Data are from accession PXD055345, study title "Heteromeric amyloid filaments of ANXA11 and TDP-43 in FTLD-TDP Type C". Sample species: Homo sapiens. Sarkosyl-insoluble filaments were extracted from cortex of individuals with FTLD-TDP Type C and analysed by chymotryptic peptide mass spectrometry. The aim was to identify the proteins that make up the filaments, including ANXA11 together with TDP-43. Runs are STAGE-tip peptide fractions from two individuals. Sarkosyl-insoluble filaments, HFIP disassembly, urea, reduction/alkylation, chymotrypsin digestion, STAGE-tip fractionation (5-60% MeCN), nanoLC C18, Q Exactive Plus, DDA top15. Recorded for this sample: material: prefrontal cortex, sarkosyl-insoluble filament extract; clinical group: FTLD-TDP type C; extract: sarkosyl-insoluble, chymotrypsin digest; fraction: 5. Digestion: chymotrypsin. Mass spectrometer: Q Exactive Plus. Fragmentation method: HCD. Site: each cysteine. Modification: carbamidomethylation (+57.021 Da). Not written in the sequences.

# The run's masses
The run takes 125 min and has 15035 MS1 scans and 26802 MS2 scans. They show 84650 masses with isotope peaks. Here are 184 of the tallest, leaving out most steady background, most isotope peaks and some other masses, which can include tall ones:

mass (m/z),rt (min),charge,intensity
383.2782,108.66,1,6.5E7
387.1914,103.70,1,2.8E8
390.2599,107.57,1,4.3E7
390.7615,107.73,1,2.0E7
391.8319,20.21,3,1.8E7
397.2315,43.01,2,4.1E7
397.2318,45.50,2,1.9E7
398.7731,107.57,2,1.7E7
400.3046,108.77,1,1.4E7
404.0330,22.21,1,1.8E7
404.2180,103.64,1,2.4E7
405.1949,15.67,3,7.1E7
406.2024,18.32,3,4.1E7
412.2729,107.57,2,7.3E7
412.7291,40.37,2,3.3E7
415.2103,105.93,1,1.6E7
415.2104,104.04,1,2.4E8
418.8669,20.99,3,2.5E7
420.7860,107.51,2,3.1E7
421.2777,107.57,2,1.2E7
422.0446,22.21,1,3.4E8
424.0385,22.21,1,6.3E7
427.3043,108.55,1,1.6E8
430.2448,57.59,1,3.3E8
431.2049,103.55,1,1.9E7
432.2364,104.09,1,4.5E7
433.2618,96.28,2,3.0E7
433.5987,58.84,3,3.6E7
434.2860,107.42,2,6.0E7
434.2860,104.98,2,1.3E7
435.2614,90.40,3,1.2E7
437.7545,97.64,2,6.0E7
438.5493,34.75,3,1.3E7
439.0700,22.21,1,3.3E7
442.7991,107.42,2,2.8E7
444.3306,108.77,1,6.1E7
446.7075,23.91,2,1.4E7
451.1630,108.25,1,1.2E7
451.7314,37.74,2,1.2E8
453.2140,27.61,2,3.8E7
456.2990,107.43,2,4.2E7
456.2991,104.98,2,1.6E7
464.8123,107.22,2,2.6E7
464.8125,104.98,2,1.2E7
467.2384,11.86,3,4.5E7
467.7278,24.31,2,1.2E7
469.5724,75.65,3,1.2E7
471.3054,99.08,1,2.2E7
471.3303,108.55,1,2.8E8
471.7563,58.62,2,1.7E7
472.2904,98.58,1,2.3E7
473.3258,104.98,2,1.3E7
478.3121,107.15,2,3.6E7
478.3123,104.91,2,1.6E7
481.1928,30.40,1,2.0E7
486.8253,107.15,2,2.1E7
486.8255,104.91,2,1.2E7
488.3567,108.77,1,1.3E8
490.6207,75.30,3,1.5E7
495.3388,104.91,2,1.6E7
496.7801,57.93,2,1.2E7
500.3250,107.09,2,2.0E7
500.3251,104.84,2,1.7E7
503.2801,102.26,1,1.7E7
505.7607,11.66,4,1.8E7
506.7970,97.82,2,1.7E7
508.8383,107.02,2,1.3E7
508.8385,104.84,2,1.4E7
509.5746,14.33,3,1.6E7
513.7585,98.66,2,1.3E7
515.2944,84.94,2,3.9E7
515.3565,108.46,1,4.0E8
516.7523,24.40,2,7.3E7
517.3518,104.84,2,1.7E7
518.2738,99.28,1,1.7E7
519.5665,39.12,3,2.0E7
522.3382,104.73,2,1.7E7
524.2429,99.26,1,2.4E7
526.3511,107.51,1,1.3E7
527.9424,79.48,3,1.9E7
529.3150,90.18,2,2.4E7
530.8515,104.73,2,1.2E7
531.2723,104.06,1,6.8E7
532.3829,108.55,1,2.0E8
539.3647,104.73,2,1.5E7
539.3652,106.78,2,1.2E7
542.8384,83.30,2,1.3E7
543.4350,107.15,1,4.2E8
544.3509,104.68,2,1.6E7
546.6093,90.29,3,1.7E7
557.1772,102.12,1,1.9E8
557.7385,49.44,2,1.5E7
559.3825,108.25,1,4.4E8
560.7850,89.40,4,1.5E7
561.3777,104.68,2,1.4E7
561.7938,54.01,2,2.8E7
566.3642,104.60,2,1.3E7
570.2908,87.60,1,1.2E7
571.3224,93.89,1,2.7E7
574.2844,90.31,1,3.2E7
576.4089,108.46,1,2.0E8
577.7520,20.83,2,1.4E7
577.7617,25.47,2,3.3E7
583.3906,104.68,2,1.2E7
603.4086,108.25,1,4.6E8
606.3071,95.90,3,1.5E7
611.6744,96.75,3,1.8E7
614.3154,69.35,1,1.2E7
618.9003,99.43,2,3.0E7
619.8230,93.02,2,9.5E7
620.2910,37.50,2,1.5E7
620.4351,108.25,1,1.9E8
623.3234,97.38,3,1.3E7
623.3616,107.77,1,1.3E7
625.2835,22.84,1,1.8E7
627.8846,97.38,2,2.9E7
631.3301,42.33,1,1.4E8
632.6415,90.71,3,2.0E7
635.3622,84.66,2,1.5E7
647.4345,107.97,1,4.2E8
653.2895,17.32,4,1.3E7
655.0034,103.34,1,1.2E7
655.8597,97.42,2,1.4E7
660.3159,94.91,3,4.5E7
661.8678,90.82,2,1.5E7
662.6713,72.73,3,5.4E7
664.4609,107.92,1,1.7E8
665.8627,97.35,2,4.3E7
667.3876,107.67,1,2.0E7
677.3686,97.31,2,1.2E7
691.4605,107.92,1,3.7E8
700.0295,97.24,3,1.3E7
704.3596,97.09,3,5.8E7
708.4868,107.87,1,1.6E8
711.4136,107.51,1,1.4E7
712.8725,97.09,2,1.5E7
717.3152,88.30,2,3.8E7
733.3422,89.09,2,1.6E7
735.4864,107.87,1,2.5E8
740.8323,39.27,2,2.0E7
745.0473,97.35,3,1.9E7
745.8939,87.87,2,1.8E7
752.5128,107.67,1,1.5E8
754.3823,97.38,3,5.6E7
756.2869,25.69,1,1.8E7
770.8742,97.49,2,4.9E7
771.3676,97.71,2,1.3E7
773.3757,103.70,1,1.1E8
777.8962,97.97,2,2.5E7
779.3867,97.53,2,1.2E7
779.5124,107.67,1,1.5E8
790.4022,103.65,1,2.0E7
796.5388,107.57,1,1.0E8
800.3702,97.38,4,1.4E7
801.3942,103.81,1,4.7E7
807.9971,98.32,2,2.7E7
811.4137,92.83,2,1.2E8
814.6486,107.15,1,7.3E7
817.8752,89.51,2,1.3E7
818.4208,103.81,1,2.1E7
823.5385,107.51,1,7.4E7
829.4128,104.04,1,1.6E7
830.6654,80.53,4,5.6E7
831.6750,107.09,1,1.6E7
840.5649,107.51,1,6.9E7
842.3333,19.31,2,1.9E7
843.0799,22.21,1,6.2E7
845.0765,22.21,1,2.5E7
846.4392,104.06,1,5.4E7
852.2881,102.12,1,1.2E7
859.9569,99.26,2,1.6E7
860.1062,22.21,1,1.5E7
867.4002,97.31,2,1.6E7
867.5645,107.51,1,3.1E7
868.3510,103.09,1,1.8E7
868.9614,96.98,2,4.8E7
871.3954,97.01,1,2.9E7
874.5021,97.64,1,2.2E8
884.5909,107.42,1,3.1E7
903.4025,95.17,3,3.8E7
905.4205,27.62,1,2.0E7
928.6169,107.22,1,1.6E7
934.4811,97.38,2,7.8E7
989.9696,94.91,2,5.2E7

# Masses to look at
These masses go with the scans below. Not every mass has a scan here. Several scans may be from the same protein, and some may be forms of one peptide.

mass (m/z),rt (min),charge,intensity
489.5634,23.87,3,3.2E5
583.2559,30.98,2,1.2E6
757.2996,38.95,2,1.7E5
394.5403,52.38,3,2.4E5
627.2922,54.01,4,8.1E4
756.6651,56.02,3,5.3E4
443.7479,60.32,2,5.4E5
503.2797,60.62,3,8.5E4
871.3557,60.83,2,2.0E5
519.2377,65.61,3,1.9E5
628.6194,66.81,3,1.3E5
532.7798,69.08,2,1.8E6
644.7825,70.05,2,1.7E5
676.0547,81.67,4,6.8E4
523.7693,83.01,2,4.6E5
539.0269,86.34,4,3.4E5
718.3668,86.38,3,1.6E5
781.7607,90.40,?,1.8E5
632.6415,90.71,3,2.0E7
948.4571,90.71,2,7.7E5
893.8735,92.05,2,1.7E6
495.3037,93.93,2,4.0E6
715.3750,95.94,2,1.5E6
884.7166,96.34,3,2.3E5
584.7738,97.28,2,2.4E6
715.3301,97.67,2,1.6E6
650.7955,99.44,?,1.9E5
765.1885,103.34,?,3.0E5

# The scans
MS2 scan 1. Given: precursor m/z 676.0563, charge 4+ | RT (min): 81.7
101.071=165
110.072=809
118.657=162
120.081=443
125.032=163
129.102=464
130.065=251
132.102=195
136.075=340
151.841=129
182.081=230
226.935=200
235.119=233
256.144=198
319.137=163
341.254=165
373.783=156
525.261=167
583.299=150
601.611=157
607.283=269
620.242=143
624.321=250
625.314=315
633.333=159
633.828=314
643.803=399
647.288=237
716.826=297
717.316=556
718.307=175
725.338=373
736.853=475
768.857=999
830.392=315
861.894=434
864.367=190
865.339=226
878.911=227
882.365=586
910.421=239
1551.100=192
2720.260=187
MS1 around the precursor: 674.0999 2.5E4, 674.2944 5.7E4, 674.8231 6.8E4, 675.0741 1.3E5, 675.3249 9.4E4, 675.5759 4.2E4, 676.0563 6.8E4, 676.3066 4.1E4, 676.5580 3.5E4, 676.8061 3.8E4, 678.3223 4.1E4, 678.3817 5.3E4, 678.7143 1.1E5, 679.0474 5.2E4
Putative peptide: QAEHGPDFPWSVGEDM(ox)SADGRRQL
Assignment confidence: fairly high
From: Phosphatidylserine lipase ABHD16A (ABHD16A, O95870)
Explained peaks: 101.071 a1 | 110.072 immonium H | 120.081 immonium F | 132.102 y1 | 525.261 y9^2+ | 607.283 y16^3+ | 647.288 y11^2+ | 716.826 y13-NH3^2+ | 725.338 y13^2+ | 736.853 y14-CH4SO^2+ | 768.857 y14^2+ | 861.894 y15^2+ | 864.367 b8-H2O | 865.339 b8-NH3 | 882.365 b8 | 910.421 y16^2+

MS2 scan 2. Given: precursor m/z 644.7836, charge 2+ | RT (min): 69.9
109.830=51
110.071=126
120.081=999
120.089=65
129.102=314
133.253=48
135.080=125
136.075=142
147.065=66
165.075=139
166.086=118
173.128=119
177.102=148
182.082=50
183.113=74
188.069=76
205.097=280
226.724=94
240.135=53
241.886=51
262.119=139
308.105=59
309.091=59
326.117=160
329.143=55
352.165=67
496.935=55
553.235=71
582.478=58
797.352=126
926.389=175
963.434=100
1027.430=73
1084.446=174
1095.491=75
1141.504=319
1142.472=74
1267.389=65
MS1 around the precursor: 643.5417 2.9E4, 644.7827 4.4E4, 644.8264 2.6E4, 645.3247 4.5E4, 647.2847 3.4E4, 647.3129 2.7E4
Putative peptide: FGGTEDRLSCF
Assignment confidence: high
From: Fascin (FSCN1, Q16658)
Explained peaks: 120.081 immonium F | 166.086 y1 | 177.102 a2 | 205.097 b2 | 262.119 b3 | 308.105 y2-H2O | 326.117 y2 | 553.235 b10-H2O^2+ | 797.352 y6 | 926.389 y7 | 1141.504 y10

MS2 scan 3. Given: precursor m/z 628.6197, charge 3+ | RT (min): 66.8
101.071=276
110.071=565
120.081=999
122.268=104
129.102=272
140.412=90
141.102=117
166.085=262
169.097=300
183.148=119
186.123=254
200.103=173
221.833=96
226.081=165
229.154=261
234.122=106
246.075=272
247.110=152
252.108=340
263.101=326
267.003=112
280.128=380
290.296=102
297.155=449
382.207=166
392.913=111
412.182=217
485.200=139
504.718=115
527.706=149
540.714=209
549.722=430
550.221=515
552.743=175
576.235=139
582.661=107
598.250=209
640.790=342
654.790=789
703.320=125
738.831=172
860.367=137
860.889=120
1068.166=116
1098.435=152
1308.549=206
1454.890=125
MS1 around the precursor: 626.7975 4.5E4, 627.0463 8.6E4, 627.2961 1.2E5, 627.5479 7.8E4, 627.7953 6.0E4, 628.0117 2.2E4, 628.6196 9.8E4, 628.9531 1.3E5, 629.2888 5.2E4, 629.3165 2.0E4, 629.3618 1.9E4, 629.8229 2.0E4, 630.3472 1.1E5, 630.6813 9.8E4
Putative peptide: HNFEATHCTPLPAQNF
Assignment confidence: high
From: Phosphatidylserine lipase ABHD16A (ABHD16A, O95870)
Explained peaks: 101.071 immonium Q | 110.071 immonium H | 120.081 immonium F | 141.102 PA-CO internal | 166.085 y1 | 169.097 PA internal | 200.103 AQ internal | 252.108 b2 | 263.101 y2-NH3 | 280.128 y2 | 297.155 PAQ internal | 540.714 b9-H2O^2+ | 549.722 b9^2+ | 550.221 b9^2+ M+1 | 598.250 b10^2+ | 654.790 b11^2+ | 703.320 b12^2+ | 738.831 b13^2+ | 1098.435 b9

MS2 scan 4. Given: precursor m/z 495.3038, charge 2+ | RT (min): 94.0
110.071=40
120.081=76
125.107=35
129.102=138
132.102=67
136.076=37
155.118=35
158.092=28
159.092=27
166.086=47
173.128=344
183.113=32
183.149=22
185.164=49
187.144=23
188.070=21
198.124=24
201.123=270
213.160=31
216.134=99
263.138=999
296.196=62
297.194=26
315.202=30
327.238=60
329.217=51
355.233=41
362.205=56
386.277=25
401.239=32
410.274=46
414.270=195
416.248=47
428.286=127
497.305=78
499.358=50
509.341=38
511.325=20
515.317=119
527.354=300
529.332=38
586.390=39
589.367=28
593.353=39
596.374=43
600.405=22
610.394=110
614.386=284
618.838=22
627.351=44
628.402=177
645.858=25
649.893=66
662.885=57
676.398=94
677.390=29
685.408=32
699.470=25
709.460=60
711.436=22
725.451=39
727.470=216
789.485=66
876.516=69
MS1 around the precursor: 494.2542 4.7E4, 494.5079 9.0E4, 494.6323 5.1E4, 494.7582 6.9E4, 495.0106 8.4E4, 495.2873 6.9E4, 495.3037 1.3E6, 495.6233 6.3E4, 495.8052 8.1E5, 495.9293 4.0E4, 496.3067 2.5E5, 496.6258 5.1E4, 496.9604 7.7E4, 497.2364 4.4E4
Putative peptide: LSLSKVVPF
Assignment confidence: high
From: Phosphatidylserine lipase ABHD16A (ABHD16A, O95870)
Explained peaks: 120.081 immonium F | 166.086 y1 | 173.128 a2 | 183.113 b2-H2O | 198.124 SK-H2O internal | 201.123 b2 | 216.134 SK internal | 263.138 y2 | 296.196 b3-H2O | 297.194 SKV-H2O internal | 315.202 SKV internal | 327.238 KVV internal | 329.217 LSK internal | 355.233 b7-H2O^2+ | 362.205 y3 | 401.239 b4 | 414.270 SKVV internal | 416.248 SLSK internal | 428.286 LSKV internal | 511.325 b5-H2O | 529.332 b5 | 589.367 y5 | 600.405 a6 | 610.394 b6-H2O | 628.402 b6 | 676.398 y6 | 699.470 a7 | 709.460 b7-H2O | 727.470 b7 | 789.485 y7 | 876.516 y8

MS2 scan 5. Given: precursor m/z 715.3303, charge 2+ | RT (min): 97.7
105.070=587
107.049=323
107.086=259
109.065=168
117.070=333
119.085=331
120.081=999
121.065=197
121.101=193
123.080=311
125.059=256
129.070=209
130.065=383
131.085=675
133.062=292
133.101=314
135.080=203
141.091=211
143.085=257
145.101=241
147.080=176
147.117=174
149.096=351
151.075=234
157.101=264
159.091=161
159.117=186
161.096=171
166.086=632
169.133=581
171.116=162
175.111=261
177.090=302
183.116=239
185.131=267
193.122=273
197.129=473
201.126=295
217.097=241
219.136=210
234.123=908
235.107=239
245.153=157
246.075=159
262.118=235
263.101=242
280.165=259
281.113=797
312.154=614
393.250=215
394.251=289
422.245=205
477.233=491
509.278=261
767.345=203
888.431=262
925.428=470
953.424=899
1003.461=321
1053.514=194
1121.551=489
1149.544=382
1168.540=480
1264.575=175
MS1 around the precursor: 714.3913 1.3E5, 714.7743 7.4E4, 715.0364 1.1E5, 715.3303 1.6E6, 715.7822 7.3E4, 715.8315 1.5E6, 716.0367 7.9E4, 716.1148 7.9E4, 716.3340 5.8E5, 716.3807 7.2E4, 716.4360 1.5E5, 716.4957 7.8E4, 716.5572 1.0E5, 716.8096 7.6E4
Putative peptide: NFDFRSWPVDF
Assignment confidence: high
From: Phosphatidylserine lipase ABHD16A (ABHD16A, O95870)
Explained peaks: 120.081 immonium F | 159.091 immonium W | 166.086 y1 | 234.123 a2 | 262.118 b2 | 263.101 y2-H2O | 281.113 y2 | 312.154 PVD internal | 477.233 y4 | 767.345 b6 | 888.431 y7-H2O | 925.428 a7 | 953.424 b7 | 1053.514 y8 | 1121.551 a9 | 1149.544 b9 | 1168.540 y9 | 1264.575 b10

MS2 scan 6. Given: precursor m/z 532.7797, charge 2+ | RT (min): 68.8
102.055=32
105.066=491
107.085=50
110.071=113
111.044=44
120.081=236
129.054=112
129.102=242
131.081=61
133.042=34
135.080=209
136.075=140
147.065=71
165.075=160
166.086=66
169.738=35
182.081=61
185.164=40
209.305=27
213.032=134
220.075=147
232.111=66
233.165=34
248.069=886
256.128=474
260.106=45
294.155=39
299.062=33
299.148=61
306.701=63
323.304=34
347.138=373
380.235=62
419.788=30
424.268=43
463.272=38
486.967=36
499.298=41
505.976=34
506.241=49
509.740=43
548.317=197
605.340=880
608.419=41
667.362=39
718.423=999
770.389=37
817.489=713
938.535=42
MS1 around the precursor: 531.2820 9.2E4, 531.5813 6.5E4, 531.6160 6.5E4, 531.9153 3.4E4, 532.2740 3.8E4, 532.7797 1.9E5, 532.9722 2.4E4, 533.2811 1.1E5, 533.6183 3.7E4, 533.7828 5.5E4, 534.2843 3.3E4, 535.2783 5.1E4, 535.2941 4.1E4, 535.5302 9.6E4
Putative peptide: SCVLGPRLY
Assignment confidence: high
From: Phosphatidylserine lipase ABHD16A (ABHD16A, O95870)
Explained peaks: 133.042 immonium C(cam) | 136.075 immonium Y | 182.081 y1 | 220.075 a2 | 232.111 CV-CO internal | 248.069 b2 | 260.106 CV internal | 347.138 b3 | 424.268 LGPR internal | 548.317 y4 | 605.340 y5 | 718.423 y6 | 770.389 b7 | 817.489 y7

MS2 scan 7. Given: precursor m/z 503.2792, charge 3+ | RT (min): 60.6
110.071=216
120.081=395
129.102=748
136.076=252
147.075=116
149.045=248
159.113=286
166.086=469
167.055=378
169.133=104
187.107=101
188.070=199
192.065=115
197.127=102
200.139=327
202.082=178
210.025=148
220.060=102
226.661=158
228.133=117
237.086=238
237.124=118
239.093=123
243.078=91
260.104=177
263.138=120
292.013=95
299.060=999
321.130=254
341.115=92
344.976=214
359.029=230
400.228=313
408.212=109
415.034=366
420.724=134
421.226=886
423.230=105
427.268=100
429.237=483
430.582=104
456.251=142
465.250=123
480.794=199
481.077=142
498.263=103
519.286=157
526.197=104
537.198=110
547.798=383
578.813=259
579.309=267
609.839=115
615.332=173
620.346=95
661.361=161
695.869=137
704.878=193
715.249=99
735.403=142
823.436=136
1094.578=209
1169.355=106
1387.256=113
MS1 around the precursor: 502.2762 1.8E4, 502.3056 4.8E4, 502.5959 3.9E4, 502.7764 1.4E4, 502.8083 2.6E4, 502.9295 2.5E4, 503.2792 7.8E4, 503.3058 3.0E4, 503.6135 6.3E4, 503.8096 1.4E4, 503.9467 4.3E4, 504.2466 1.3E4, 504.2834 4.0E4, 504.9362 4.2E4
Putative peptide: VSNLGTIARSGSKAF
Assignment confidence: high
From: Heat shock protein 75 kDa, mitochondrial (TRAP1, Q12931)
Explained peaks: 120.081 immonium F | 159.113 a2 | 166.086 y1 | 187.107 b2 | 237.124 y2 | 519.286 y10^2+ | 547.798 y11^2+ | 661.361 y13^2+ | 695.869 y14-H2O^2+ | 704.878 y14^2+ | 823.436 y8 | 1094.578 y11

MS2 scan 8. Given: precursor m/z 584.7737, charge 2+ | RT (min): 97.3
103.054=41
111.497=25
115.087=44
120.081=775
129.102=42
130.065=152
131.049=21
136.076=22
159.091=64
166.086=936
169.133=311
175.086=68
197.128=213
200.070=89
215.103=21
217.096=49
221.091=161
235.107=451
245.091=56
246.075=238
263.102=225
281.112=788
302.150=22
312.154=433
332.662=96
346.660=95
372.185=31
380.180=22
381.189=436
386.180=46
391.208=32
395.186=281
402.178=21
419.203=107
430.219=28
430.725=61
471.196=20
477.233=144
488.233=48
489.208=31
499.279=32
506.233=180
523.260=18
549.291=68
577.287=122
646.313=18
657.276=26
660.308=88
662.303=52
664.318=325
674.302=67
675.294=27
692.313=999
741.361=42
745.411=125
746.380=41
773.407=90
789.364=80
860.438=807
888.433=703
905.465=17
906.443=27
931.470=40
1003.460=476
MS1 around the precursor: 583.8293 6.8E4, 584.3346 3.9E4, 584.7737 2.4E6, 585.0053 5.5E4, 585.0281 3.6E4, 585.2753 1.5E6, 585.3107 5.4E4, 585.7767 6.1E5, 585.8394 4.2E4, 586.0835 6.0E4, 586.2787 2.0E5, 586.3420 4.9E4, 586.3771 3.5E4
Compared with scan 5, this peptide measures about 261.11 Da lighter. Shared peaks include scan 5's y1, y2 and y4. Shifted by that mass: scan 5's b6 to 506.233 (b4 here), b7 to 692.313 (b5 here), b9 to 888.433 (b7 here), b10 to 1003.460 (b8 here).
Putative peptide: DFRSWPVDF
Assignment confidence: high
From: Phosphatidylserine lipase ABHD16A (ABHD16A, O95870)
Explained peaks: 120.081 immonium F | 159.091 immonium W | 166.086 y1 | 169.133 PV-CO internal | 197.128 PV internal | 215.103 VD internal | 235.107 a2 | 245.091 b2-H2O | 263.102 b2 | 281.112 y2 | 312.154 PVD internal | 346.660 b5^2+ | 380.180 y3 | 386.180 b6-H2O^2+ | 391.208 a3 | 395.186 b6^2+ | 402.178 b3-NH3 | 419.203 b3 | 430.219 RSW internal | 477.233 y4 | 489.208 b4-NH3 | 506.233 b4 | 577.287 FRSW internal | 664.318 a5 | 674.302 b5-H2O | 692.313 b5 | 789.364 b6 | 860.438 a7 | 888.433 b7 | 906.443 y7 | 1003.460 b8

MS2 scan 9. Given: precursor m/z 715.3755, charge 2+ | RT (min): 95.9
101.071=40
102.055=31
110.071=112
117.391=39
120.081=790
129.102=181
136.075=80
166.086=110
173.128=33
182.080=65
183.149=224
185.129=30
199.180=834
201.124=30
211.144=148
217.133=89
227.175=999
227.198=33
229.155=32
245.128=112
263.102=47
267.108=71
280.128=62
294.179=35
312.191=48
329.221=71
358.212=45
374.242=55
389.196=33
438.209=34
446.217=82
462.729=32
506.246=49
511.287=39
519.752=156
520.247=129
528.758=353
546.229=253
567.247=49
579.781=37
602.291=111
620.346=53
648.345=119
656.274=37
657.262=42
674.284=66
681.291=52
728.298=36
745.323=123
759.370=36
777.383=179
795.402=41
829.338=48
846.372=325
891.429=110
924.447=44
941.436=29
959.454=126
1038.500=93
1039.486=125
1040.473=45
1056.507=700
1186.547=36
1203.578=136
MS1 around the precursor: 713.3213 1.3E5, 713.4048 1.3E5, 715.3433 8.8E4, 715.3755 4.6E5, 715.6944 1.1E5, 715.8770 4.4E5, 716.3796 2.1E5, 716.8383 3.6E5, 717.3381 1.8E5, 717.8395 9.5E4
Putative peptide: LLFPLTAQHENF
Assignment confidence: high
From: Ubiquitin carboxyl-terminal hydrolase isozyme L1 (UCHL1, P09936)
Explained peaks: 101.071 immonium Q | 102.055 immonium E | 110.071 immonium H | 120.081 immonium F | 166.086 y1 | 183.149 PL-CO internal | 199.180 a2 | 211.144 PL internal | 217.133 FP-CO internal | 227.175 b2 | 245.128 FP internal | 263.102 y2-NH3 | 267.108 HE internal | 280.128 y2 | 294.179 PLT-H2O internal | 312.191 PLT internal | 358.212 LFP internal | 374.242 b3 | 438.209 TAQH internal | 511.287 PLTAQ internal | 519.752 y9-H2O^2+ | 520.247 y9-NH3^2+ | 528.758 y9^2+ | 546.229 y4 | 602.291 y10^2+ | 648.345 PLTAQH internal | 656.274 y5-H2O | 657.262 y5-NH3 | 674.284 y5 | 728.298 y6-NH3 | 745.323 y6 | 829.338 y7-NH3 | 846.372 y7 | 941.436 y8-H2O | 959.454 y8 | 1038.500 y9-H2O | 1039.486 y9-NH3 | 1056.507 y9 | 1186.547 y10-NH3 | 1203.578 y10

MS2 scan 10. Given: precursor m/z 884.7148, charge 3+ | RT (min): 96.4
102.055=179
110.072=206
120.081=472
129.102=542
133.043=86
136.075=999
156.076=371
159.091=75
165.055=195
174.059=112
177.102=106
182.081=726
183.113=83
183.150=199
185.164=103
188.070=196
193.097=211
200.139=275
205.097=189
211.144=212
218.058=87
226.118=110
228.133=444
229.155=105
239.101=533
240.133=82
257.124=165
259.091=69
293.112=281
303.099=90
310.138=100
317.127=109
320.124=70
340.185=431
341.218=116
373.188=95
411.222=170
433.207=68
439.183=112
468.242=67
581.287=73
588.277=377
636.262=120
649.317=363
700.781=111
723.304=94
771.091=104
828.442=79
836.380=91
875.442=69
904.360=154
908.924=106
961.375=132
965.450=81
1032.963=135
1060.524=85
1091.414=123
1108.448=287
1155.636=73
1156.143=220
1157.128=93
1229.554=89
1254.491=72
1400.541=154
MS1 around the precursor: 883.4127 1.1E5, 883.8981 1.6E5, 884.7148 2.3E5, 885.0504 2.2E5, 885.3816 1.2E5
Putative peptide: VICCEGNAGFYEVGCVSTPLEAGY
Assignment confidence: fairly high
From: Phosphatidylserine lipase ABHD16A (ABHD16A, O95870)
Explained peaks: 102.055 immonium E | 120.081 immonium F | 133.043 immonium C(cam) | 136.075 immonium Y | 182.081 y1 | 185.164 a2 | 239.101 y2 | 310.138 y3 | 317.127 VGC internal | 340.185 PLE internal | 373.188 b3 | 411.222 PLEA internal | 439.183 y4 | 468.242 PLEAG internal | 649.317 y6 | 904.360 b8 | 961.375 b9 | 1091.414 b10-NH3 | 1108.448 b10 | 1254.491 b11-NH3 | 1400.541 b12

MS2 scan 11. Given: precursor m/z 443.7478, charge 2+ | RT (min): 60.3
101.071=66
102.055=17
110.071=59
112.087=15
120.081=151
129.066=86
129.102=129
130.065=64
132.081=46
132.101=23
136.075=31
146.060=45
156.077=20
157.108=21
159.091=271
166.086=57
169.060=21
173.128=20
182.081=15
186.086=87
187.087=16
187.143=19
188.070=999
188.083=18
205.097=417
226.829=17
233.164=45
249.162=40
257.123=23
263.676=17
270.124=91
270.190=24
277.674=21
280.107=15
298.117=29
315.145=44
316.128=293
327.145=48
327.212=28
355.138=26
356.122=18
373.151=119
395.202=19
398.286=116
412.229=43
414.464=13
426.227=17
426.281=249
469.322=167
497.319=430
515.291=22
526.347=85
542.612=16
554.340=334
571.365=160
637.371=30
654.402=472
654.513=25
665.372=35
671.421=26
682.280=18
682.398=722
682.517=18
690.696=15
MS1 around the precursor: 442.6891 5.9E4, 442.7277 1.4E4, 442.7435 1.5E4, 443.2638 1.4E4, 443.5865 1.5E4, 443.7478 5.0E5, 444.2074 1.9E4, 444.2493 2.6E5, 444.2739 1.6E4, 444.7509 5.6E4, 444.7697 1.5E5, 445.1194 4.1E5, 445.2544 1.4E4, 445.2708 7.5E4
Putative peptide: RLGVAGQW
Assignment confidence: high
From: Ubiquitin carboxyl-terminal hydrolase isozyme L1 (UCHL1, P09936)
Explained peaks: 101.071 immonium Q | 112.087 immonium R-NH3 | 129.066 AG internal | 159.091 immonium W | 186.086 GQ internal | 187.087 y1-H2O | 205.097 y1 | 249.162 b5^2+ | 257.123 AGQ internal | 270.190 b2 | 277.674 b6^2+ | 315.145 y2-H2O | 316.128 y2-NH3 | 327.212 b3 | 373.151 y3-NH3 | 398.286 a4 | 426.281 b4 | 469.322 a5 | 497.319 b5 | 526.347 a6 | 554.340 b6 | 654.402 a7 | 665.372 b7-NH3 | 682.398 b7

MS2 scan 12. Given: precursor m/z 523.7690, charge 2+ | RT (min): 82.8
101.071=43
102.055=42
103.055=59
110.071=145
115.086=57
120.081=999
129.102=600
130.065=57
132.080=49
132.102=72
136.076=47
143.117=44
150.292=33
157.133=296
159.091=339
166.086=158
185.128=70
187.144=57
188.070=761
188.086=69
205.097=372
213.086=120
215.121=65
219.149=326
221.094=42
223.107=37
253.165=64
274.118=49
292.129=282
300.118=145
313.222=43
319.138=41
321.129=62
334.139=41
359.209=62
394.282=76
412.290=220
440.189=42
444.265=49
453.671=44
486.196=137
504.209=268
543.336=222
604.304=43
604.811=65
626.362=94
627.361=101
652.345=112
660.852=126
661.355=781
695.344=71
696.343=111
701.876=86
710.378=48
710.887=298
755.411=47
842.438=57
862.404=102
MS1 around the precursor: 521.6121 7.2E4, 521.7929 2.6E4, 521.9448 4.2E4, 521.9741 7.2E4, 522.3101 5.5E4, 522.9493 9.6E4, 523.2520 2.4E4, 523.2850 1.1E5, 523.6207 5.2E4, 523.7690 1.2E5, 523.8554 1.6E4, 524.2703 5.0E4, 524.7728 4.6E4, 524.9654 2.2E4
Putative peptide: ALKVMPDSW
Assignment confidence: high
From: Phosphatidylserine lipase ABHD16A (ABHD16A, O95870)
Explained peaks: 157.133 a2 | 159.091 immonium W | 185.128 b2 | 205.097 y1 | 274.118 y2-H2O | 292.129 y2 | 300.118 PDS internal | 313.222 b3 | 359.209 KVM internal | 394.282 b4-H2O | 412.290 b4 | 486.196 y4-H2O | 504.209 y4 | 543.336 b5 | 755.411 b7 | 842.438 b8 | 862.404 y7

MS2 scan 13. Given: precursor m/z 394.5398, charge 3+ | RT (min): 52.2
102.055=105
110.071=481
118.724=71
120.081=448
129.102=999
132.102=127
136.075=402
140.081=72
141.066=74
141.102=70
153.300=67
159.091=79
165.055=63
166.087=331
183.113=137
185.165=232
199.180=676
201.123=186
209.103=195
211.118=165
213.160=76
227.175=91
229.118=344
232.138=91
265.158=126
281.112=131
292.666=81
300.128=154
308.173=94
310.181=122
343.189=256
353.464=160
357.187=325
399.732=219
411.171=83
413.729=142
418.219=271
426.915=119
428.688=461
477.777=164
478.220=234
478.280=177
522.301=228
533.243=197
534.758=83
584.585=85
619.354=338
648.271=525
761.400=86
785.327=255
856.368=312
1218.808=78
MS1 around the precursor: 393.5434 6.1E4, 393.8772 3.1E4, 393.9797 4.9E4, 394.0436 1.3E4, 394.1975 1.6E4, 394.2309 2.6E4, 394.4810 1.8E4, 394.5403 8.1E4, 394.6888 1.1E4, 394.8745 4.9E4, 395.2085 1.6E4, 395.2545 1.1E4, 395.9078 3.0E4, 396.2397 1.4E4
Putative peptide: LIVAHDDGRW
Assignment confidence: high
From: Fascin (FSCN1, Q16658)
Explained peaks: 110.071 immonium H | 159.091 immonium W | 199.180 a2 | 227.175 b2 | 308.173 VAH internal | 418.219 y3 | 428.688 y7^2+ | 478.220 y8^2+ | 533.243 y4 | 534.758 y9^2+ | 648.271 y5 | 785.327 y6 | 856.368 y7

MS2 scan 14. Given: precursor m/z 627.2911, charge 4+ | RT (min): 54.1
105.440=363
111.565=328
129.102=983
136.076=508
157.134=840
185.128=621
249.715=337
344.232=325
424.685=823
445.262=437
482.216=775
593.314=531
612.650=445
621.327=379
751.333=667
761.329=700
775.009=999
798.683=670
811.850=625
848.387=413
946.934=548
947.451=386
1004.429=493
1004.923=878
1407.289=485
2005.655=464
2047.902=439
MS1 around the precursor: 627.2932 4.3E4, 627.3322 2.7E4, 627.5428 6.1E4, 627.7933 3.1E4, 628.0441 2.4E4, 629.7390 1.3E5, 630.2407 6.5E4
Putative peptide: LAADKDGNVTCEREVPGPDCRF
Assignment confidence: fairly high
From: Fascin (FSCN1, Q16658)
Explained peaks: 157.134 a2 | 185.128 b2 | 424.685 y7^2+ | 482.216 y3 | 751.333 y6 | 761.329 y12^2+ | 811.850 y13^2+ | 848.387 y7 | 946.934 y16^2+ | 947.451 y8 | 1004.429 y17^2+ | 1004.923 y17^2+ M+1

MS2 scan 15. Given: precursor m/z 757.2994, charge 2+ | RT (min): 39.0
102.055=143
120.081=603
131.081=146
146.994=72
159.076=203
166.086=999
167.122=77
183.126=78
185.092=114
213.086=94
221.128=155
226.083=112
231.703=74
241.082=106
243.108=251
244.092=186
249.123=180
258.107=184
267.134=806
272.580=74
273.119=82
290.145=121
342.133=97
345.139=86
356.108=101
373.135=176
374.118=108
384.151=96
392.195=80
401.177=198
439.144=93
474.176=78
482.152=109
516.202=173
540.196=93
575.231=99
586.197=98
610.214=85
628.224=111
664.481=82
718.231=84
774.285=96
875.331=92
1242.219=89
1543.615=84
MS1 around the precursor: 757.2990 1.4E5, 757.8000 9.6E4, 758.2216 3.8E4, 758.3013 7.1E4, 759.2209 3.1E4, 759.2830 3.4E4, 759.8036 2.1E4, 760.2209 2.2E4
Putative peptide: SANQDEETDQETF
Assignment confidence: high
From: Fascin (FSCN1, Q16658)
Explained peaks: 102.055 immonium E | 120.081 immonium F | 131.081 a2 | 159.076 b2 | 166.086 y1 | 243.108 NQ internal | 244.092 QD internal | 249.123 y2-H2O | 258.107 QE internal | 267.134 y2 | 273.119 b3 | 345.139 TDQ internal | 356.108 DEE-H2O internal | 373.135 QDE internal | 374.118 DEE internal | 384.151 b4-NH3 | 401.177 b4 | 516.202 b5 | 628.224 b6-NH3 | 774.285 b7 | 875.331 b8

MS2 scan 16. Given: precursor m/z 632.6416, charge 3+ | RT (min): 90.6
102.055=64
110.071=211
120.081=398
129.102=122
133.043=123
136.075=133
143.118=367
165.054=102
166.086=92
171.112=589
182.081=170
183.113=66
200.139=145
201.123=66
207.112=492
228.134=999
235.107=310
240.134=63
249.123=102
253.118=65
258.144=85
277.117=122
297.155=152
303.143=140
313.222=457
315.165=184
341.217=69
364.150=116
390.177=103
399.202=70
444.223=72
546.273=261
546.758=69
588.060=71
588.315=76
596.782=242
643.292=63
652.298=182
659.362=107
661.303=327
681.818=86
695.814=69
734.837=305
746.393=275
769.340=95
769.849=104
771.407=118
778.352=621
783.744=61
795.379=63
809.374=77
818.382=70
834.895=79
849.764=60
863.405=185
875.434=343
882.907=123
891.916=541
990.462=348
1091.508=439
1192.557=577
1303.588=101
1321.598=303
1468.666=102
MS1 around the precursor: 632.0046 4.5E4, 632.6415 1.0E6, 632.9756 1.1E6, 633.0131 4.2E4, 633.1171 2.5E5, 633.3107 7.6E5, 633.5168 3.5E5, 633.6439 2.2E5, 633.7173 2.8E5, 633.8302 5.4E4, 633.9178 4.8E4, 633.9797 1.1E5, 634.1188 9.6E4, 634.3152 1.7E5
Putative peptide: IGGLSFETTDESLRSHF
Assignment confidence: high
From: Heterogeneous nuclear ribonucleoprotein A1 (HNRNPA1, P09651) (or a close relative)
Explained peaks: 102.055 immonium E | 110.071 immonium H | 120.081 immonium F | 143.118 a2 | 166.086 y1 | 171.112 b2 | 183.113 LS-H2O internal | 200.139 a3 | 201.123 LS internal | 207.112 SF-CO internal | 228.134 b3 | 235.107 SF internal | 240.134 GLS-H2O internal | 249.123 FE-CO internal | 258.144 GLS internal | 277.117 FE internal | 303.143 y2 | 313.222 a4 | 315.165 GGLS internal | 341.217 b4 | 364.150 SFE internal | 390.177 y3 | 546.273 y4 | 596.782 y10^2+ | 652.298 y11-H2O^2+ | 659.362 y5 | 661.303 y11^2+ | 734.837 y12^2+ | 746.393 y6 | 769.340 y13-H2O^2+ | 769.849 y13-H2O^2+ M+1 | 778.352 y13^2+ | 834.895 y14^2+ | 863.405 y15^2+ | 875.434 y7 | 882.907 y16-H2O^2+ | 891.916 y16^2+ | 990.462 y8 | 1091.508 y9 | 1192.557 y10 | 1303.588 y11-H2O | 1321.598 y11 | 1468.666 y12

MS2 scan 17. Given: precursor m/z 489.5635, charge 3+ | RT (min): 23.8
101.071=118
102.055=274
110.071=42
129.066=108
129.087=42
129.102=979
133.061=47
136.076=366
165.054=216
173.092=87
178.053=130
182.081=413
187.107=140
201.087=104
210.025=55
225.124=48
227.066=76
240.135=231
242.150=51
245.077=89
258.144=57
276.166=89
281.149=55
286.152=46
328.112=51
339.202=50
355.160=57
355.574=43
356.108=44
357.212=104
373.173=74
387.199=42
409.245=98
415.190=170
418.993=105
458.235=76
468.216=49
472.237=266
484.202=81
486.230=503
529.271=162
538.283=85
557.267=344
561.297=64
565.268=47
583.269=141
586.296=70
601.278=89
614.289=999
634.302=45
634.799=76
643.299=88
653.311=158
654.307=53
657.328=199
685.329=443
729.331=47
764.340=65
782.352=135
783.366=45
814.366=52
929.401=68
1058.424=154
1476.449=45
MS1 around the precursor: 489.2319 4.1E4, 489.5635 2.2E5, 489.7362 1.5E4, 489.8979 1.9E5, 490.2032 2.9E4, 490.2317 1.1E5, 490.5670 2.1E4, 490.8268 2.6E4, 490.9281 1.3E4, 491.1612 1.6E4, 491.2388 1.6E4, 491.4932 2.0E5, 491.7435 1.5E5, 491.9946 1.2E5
Putative peptide: REEAAGAEDEKVY
Assignment confidence: high
From: Calmodulin-regulated spectrin-associated protein 2 (CAMSAP2, Q08AD1)
Explained peaks: 101.071 AG-CO internal | 102.055 immonium E | 129.066 AG internal | 136.076 immonium Y | 173.092 EA-CO internal | 182.081 y1 | 201.087 EA internal | 227.066 ED-H2O internal | 240.135 EK-H2O internal | 245.077 ED internal | 258.144 EK internal | 281.149 y2 | 286.152 b2 | 339.202 EKV-H2O internal | 355.160 DEK-H2O internal | 357.212 EKV internal | 373.173 DEK internal | 387.199 a3 | 409.245 y3 | 415.190 b3 | 458.235 a4 | 468.216 b4-H2O | 472.237 DEKV internal | 486.230 b4 | 529.271 a5 | 538.283 y4 | 557.267 b5 | 586.296 a6 | 614.289 b6 | 634.302 b12-H2O^2+ | 634.799 b12-NH3^2+ | 643.299 b12^2+ | 653.311 y5 | 657.328 a7 | 685.329 b7 | 764.340 y6-H2O | 782.352 y6 | 814.366 b8 | 929.401 b9 | 1058.424 b10

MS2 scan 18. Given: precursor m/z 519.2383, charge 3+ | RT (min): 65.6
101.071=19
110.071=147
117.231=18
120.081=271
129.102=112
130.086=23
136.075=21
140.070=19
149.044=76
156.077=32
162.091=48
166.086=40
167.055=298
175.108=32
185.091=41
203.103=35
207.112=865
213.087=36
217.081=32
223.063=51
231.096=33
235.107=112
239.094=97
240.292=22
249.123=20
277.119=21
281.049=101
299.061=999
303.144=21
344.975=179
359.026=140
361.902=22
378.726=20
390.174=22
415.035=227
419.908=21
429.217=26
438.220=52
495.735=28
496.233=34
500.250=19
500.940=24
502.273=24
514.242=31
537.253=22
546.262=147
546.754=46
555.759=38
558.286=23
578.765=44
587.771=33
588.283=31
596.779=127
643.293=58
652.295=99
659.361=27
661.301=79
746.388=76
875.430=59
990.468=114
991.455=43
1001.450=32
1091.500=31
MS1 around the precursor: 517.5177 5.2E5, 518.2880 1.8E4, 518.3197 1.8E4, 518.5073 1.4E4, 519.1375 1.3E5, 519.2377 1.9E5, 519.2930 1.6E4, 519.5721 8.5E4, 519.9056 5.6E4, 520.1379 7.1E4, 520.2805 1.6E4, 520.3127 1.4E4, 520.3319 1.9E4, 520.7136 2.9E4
Against scan 16, the neutral mass is about 340.21 Da lighter. The peaks in common include that scan's y3, y5, y6, y7, y8, y9, y10^2+ and y11^2+.
Putative peptide: SFETTDESLRSHF
Assignment confidence: high
From: Heterogeneous nuclear ribonucleoprotein A1 (HNRNPA1, P09651) (or a close relative)
Explained peaks: 110.071 immonium H | 120.081 immonium F | 166.086 y1 | 175.108 TT-CO internal | 185.091 TT-H2O internal | 203.103 TT internal | 207.112 a2 | 213.087 ET-H2O internal | 217.081 TD internal | 231.096 ET internal | 235.107 b2 | 249.123 FE-CO internal | 277.119 FE internal | 303.144 y2 | 390.174 y3 | 429.217 y7-H2O^2+ | 438.220 y7^2+ | 495.735 y8^2+ | 496.233 y8^2+ M+1 | 537.253 y9-H2O^2+ | 546.262 y9^2+ | 587.771 y10-H2O^2+ | 596.779 y10^2+ | 652.295 y11-H2O^2+ | 659.361 y5 | 661.301 y11^2+ | 746.388 y6 | 875.430 y7 | 990.468 y8 | 1091.500 y9

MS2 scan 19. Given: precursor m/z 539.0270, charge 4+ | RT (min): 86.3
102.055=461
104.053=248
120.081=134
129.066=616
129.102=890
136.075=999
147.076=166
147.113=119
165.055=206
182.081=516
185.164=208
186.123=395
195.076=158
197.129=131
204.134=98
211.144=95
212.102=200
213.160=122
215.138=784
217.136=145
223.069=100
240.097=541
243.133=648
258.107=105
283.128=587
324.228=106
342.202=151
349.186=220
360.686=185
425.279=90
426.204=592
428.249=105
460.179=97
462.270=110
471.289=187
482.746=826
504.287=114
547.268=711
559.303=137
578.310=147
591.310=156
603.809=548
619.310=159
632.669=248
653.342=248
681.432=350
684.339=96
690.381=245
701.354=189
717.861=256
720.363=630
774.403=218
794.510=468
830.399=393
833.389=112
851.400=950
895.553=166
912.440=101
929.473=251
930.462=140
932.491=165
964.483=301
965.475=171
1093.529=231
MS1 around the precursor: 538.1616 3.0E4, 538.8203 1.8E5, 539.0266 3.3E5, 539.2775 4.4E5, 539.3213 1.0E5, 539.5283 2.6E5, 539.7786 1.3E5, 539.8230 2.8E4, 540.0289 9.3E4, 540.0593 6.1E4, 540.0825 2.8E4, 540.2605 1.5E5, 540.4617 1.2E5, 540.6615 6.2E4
Putative peptide: EQYGKIEVIEIMTDRGSGK
Assignment confidence: high
From: Heterogeneous nuclear ribonucleoprotein A1 (HNRNPA1, P09651) (or a close relative)
Explained peaks: 102.055 a1 | 104.053 immonium M | 129.102 y1-H2O | 136.075 immonium Y | 147.113 y1 | 185.164 VI-CO internal | 186.123 y2-H2O | 204.134 y2 | 213.160 VI internal | 215.138 IE-CO internal | 240.097 b2-H2O | 243.133 IE internal | 258.107 b2 | 342.202 IEV internal | 349.186 YGK internal | 360.686 y7^2+ | 426.204 y8^2+ | 428.249 GKIE internal | 460.179 b4-H2O | 462.270 YGKI internal | 482.746 y9^2+ | 504.287 y5 | 547.268 y10^2+ | 559.303 y15^3+ | 578.310 y16^3+ | 603.809 y11^2+ | 619.310 y6 | 632.669 y17^3+ | 653.342 y12^2+ | 701.354 b6-H2O | 717.861 y13^2+ | 720.363 y7 | 774.403 y14^2+ | 830.399 b7-H2O | 833.389 y8-H2O | 851.400 y8 | 929.473 b8-H2O | 930.462 b8-NH3 | 964.483 y9 | 1093.529 y10

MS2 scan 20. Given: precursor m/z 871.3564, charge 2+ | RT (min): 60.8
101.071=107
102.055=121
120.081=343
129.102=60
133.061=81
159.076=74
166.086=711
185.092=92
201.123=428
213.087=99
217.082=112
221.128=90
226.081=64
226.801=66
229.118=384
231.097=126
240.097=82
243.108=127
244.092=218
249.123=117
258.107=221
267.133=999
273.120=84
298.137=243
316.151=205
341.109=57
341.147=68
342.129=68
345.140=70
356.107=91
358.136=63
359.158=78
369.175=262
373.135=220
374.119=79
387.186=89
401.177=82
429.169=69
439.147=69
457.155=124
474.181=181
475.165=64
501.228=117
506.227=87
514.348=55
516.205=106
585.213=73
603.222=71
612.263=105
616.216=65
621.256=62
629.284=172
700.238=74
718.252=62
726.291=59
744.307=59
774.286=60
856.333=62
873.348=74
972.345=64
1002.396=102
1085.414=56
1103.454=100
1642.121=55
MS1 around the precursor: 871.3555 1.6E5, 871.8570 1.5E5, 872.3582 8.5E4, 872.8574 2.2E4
Against scan 15, the neutral mass is about 228.11 Da heavier. Shared peaks include that scan's y1 and y2. Moved by the same mass: that scan's b2 to 387.186 (b4 here), b3 to 501.228 (b5 here), b4 to 629.284 (b6 here), b5 to 744.307 (b7 here), b7 to 1002.396 (b9 here).
Putative peptide: DLSANQDEETDQETF
Assignment confidence: high
From: Fascin (FSCN1, Q16658)
Explained peaks: 101.071 immonium Q | 102.055 immonium E | 120.081 immonium F | 159.076 SA internal | 166.086 y1 | 201.123 a2 | 213.087 ET-H2O internal | 217.082 TD internal | 229.118 b2 | 231.097 ET internal | 240.097 QE-H2O internal | 243.108 NQ internal | 244.092 QD internal | 249.123 y2-H2O | 258.107 QE internal | 267.133 y2 | 273.120 SAN internal | 298.137 b3-H2O | 316.151 b3 | 341.147 QET-H2O internal | 345.140 TDQ internal | 356.107 DEE-H2O internal | 358.136 NQD internal | 359.158 QET internal | 369.175 b4-H2O | 373.135 QDE internal | 374.119 DEE internal | 387.186 b4 | 401.177 SANQ internal | 429.169 ANQD internal | 474.181 ETDQ internal | 475.165 DEET internal | 501.228 b5 | 506.227 y4-H2O | 612.263 b6-NH3 | 621.256 y5-H2O | 629.284 b6 | 726.291 b7-H2O | 744.307 b7 | 856.333 b8-NH3 | 873.348 b8 | 1002.396 b9 | 1103.454 b10

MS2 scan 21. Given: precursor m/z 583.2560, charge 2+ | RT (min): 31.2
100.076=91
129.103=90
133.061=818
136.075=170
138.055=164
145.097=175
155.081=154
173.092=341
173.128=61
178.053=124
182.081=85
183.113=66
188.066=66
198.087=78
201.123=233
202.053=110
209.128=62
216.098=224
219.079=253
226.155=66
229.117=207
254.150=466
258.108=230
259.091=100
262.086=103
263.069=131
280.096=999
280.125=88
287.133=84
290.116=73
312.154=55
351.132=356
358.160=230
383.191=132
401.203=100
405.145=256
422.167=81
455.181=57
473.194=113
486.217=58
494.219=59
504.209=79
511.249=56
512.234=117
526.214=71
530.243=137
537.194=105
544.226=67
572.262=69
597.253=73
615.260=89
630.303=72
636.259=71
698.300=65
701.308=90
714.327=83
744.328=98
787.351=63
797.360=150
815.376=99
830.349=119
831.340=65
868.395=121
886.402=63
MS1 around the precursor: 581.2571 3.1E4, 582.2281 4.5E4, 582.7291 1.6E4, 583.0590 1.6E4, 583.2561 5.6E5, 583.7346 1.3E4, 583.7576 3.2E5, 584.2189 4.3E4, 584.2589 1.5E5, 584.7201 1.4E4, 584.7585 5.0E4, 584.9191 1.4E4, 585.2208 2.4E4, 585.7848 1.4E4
Putative peptide: ATVEEVDAAM(ox)N
Assignment confidence: high
From: Heterogeneous nuclear ribonucleoprotein A1 (HNRNPA1, P09651) (or a close relative)
Explained peaks: 133.061 y1 | 145.097 a2 | 155.081 b2-H2O | 173.092 b2 | 173.128 TV-CO internal | 183.113 TV-H2O internal | 201.123 TV internal | 216.098 y2-CH4SO | 219.079 AM(ox) internal | 229.117 VE internal | 254.150 b3-H2O | 258.108 DAA internal | 259.091 EE internal | 262.086 y2-H2O | 263.069 y2-NH3 | 280.096 y2 | 287.133 y3-CH4SO | 290.116 AAM(ox) internal | 351.132 y3 | 358.160 VEE internal | 383.191 b4-H2O | 401.203 b4 | 405.145 y4-NH3 | 422.167 y4 | 473.194 y5-CH4SO | 512.234 b5-H2O | 530.243 b5 | 537.194 y5 | 572.262 y6-CH4SO | 636.259 y6 | 701.308 y7-CH4SO | 744.328 b7 | 797.360 b8-H2O | 815.376 b8 | 830.349 y8-CH4SO | 868.395 b9-H2O | 886.402 b9

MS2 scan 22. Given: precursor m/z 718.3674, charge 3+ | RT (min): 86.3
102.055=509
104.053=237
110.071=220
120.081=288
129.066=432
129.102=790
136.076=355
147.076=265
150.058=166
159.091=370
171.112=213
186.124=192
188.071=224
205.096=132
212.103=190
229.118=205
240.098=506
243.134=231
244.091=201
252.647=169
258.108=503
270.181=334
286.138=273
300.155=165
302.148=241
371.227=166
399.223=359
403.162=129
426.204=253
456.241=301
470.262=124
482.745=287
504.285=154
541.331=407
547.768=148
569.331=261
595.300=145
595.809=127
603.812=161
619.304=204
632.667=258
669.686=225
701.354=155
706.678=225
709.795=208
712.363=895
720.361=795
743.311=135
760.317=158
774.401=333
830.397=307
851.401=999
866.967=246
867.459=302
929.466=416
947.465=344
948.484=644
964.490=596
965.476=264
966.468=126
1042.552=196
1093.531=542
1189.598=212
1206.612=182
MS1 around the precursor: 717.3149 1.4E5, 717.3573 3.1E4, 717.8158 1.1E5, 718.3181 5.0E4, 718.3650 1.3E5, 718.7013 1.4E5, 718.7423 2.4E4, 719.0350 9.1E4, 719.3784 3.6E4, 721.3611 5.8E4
The same neutral mass as scan 19, at another charge and at about the same time. Shared peaks include that scan's y8, y8^2+, y9, y9^2+, y10, y11^2+, y14^2+ and y17^3+.
Putative peptide: EQYGKIEVIEIMTDRGSGK
Assignment confidence: high
From: Heterogeneous nuclear ribonucleoprotein A1 (HNRNPA1, P09651) (or a close relative)
Explained peaks: 102.055 a1 | 104.053 immonium M | 129.102 y1-H2O | 136.076 immonium Y | 186.124 y2-H2O | 229.118 EV internal | 240.098 b2-H2O | 243.134 IE internal | 252.647 y5^2+ | 258.108 b2 | 371.227 KIE internal | 403.162 b3-H2O | 426.204 y8^2+ | 482.745 y9^2+ | 504.285 y5 | 595.300 b10^2+ | 603.812 y11^2+ | 619.304 y6 | 632.667 y17^3+ | 701.354 b6-H2O | 712.363 parent-H2O^3+ | 720.361 y7 | 774.401 y14^2+ | 830.397 b7-H2O | 851.401 y8 | 866.967 y16^2+ | 929.466 b8-H2O | 947.465 b8 | 948.484 y17^2+ | 964.490 y9 | 966.468 b17-H2O^2+ | 1042.552 b9-H2O | 1093.531 y10 | 1189.598 b10 | 1206.612 y11

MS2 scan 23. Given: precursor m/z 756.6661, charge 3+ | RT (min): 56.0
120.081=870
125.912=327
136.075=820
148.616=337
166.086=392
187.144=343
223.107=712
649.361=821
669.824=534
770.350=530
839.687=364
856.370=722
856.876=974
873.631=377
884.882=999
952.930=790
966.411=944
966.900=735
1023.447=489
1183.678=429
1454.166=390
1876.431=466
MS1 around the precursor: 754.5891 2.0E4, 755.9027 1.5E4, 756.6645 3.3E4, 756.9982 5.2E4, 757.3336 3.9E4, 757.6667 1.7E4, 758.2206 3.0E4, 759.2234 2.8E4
Putative peptide: SGR(me2)GGFGGSRGGGGYGGSGDGYNGF
Assignment confidence: very low
Other possibilities: SGRGGFGGSR(me2)GGGGYGGSGDGYNGF (very low)
From: Heterogeneous nuclear ribonucleoprotein A1 (HNRNPA1, P09651) (or a close relative), if the peptide is right
Explained peaks, assuming the first: 120.081 immonium F | 136.075 immonium Y | 166.086 y1 | 223.107 y2 | 669.824 b15^2+ | 770.350 b18^2+ | 856.370 b20^2+ | 856.876 b20^2+ M+1 | 884.882 b21^2+ | 966.411 b22^2+ | 1023.447 b23^2+

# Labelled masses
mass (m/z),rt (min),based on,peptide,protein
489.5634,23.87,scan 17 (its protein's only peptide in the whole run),REEAAGAEDEKVY,CAMSAP2 (rests on one peptide)
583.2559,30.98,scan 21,ATVEEVDAAM(ox)N,HNRNPA1 (or a close relative)
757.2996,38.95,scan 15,SANQDEETDQETF,FSCN1
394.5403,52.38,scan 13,LIVAHDDGRW,FSCN1
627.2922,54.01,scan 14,LAADKDGNVTCEREVPGPDCRF,FSCN1
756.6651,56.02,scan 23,SGR(me2)GGFGGSRGGGGYGGSGDGYNGF (only a guess),"HNRNPA1 (or a close relative), if the peptide is right"
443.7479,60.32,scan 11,RLGVAGQW,UCHL1
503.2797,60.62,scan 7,VSNLGTIARSGSKAF,TRAP1
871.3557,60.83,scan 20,DLSANQDEETDQETF,FSCN1
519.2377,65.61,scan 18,SFETTDESLRSHF,HNRNPA1 (or a close relative)
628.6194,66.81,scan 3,HNFEATHCTPLPAQNF,ABHD16A
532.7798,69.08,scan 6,SCVLGPRLY,ABHD16A
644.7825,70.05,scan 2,FGGTEDRLSCF,FSCN1
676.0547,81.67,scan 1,QAEHGPDFPWSVGEDM(ox)SADGRRQL,ABHD16A
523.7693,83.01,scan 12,ALKVMPDSW,ABHD16A
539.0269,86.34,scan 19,EQYGKIEVIEIMTDRGSGK,HNRNPA1 (or a close relative)
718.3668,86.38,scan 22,EQYGKIEVIEIMTDRGSGK,HNRNPA1 (or a close relative)
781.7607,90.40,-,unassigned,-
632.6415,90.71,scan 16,IGGLSFETTDESLRSHF,HNRNPA1 (or a close relative)
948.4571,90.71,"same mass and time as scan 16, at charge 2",IGGLSFETTDESLRSHF,HNRNPA1 (or a close relative)
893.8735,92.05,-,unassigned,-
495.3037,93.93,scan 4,LSLSKVVPF,ABHD16A
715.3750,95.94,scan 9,LLFPLTAQHENF,UCHL1
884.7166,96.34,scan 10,VICCEGNAGFYEVGCVSTPLEAGY,ABHD16A
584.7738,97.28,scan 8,DFRSWPVDF,ABHD16A
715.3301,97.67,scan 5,NFDFRSWPVDF,ABHD16A
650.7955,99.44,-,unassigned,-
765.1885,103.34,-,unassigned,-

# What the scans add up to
- Scans 1, 3, 4, 5, 6, 8, 10 and 12: 8 peptides of Phosphatidylserine lipase ABHD16A (ABHD16A, O95870). These scans cover residues 6-14, 88-96, 150-160, 282-305, 387-395, 504-527 and 537-552 of its 558 residues.
- Scans 2, 13, 14, 15 and 20: 5 peptides of Fascin (FSCN1, Q16658). These scans cover residues 70-101, 112-122 and 280-294 of its 493 residues.
- Scans 9 and 11: 2 peptides of Ubiquitin carboxyl-terminal hydrolase isozyme L1 (UCHL1, P09936). These scans cover residues 19-26 and 51-62 of its 223 residues.
- Scans 16, 18, 19, 21 and 22: 4 peptides of Heterogeneous nuclear ribonucleoprotein A1 (HNRNPA1, P09651). These scans cover residues 18-34, 63-73 and 126-144 of its 372 residues. Each could also come from a close relative. Scan 23 may belong here too.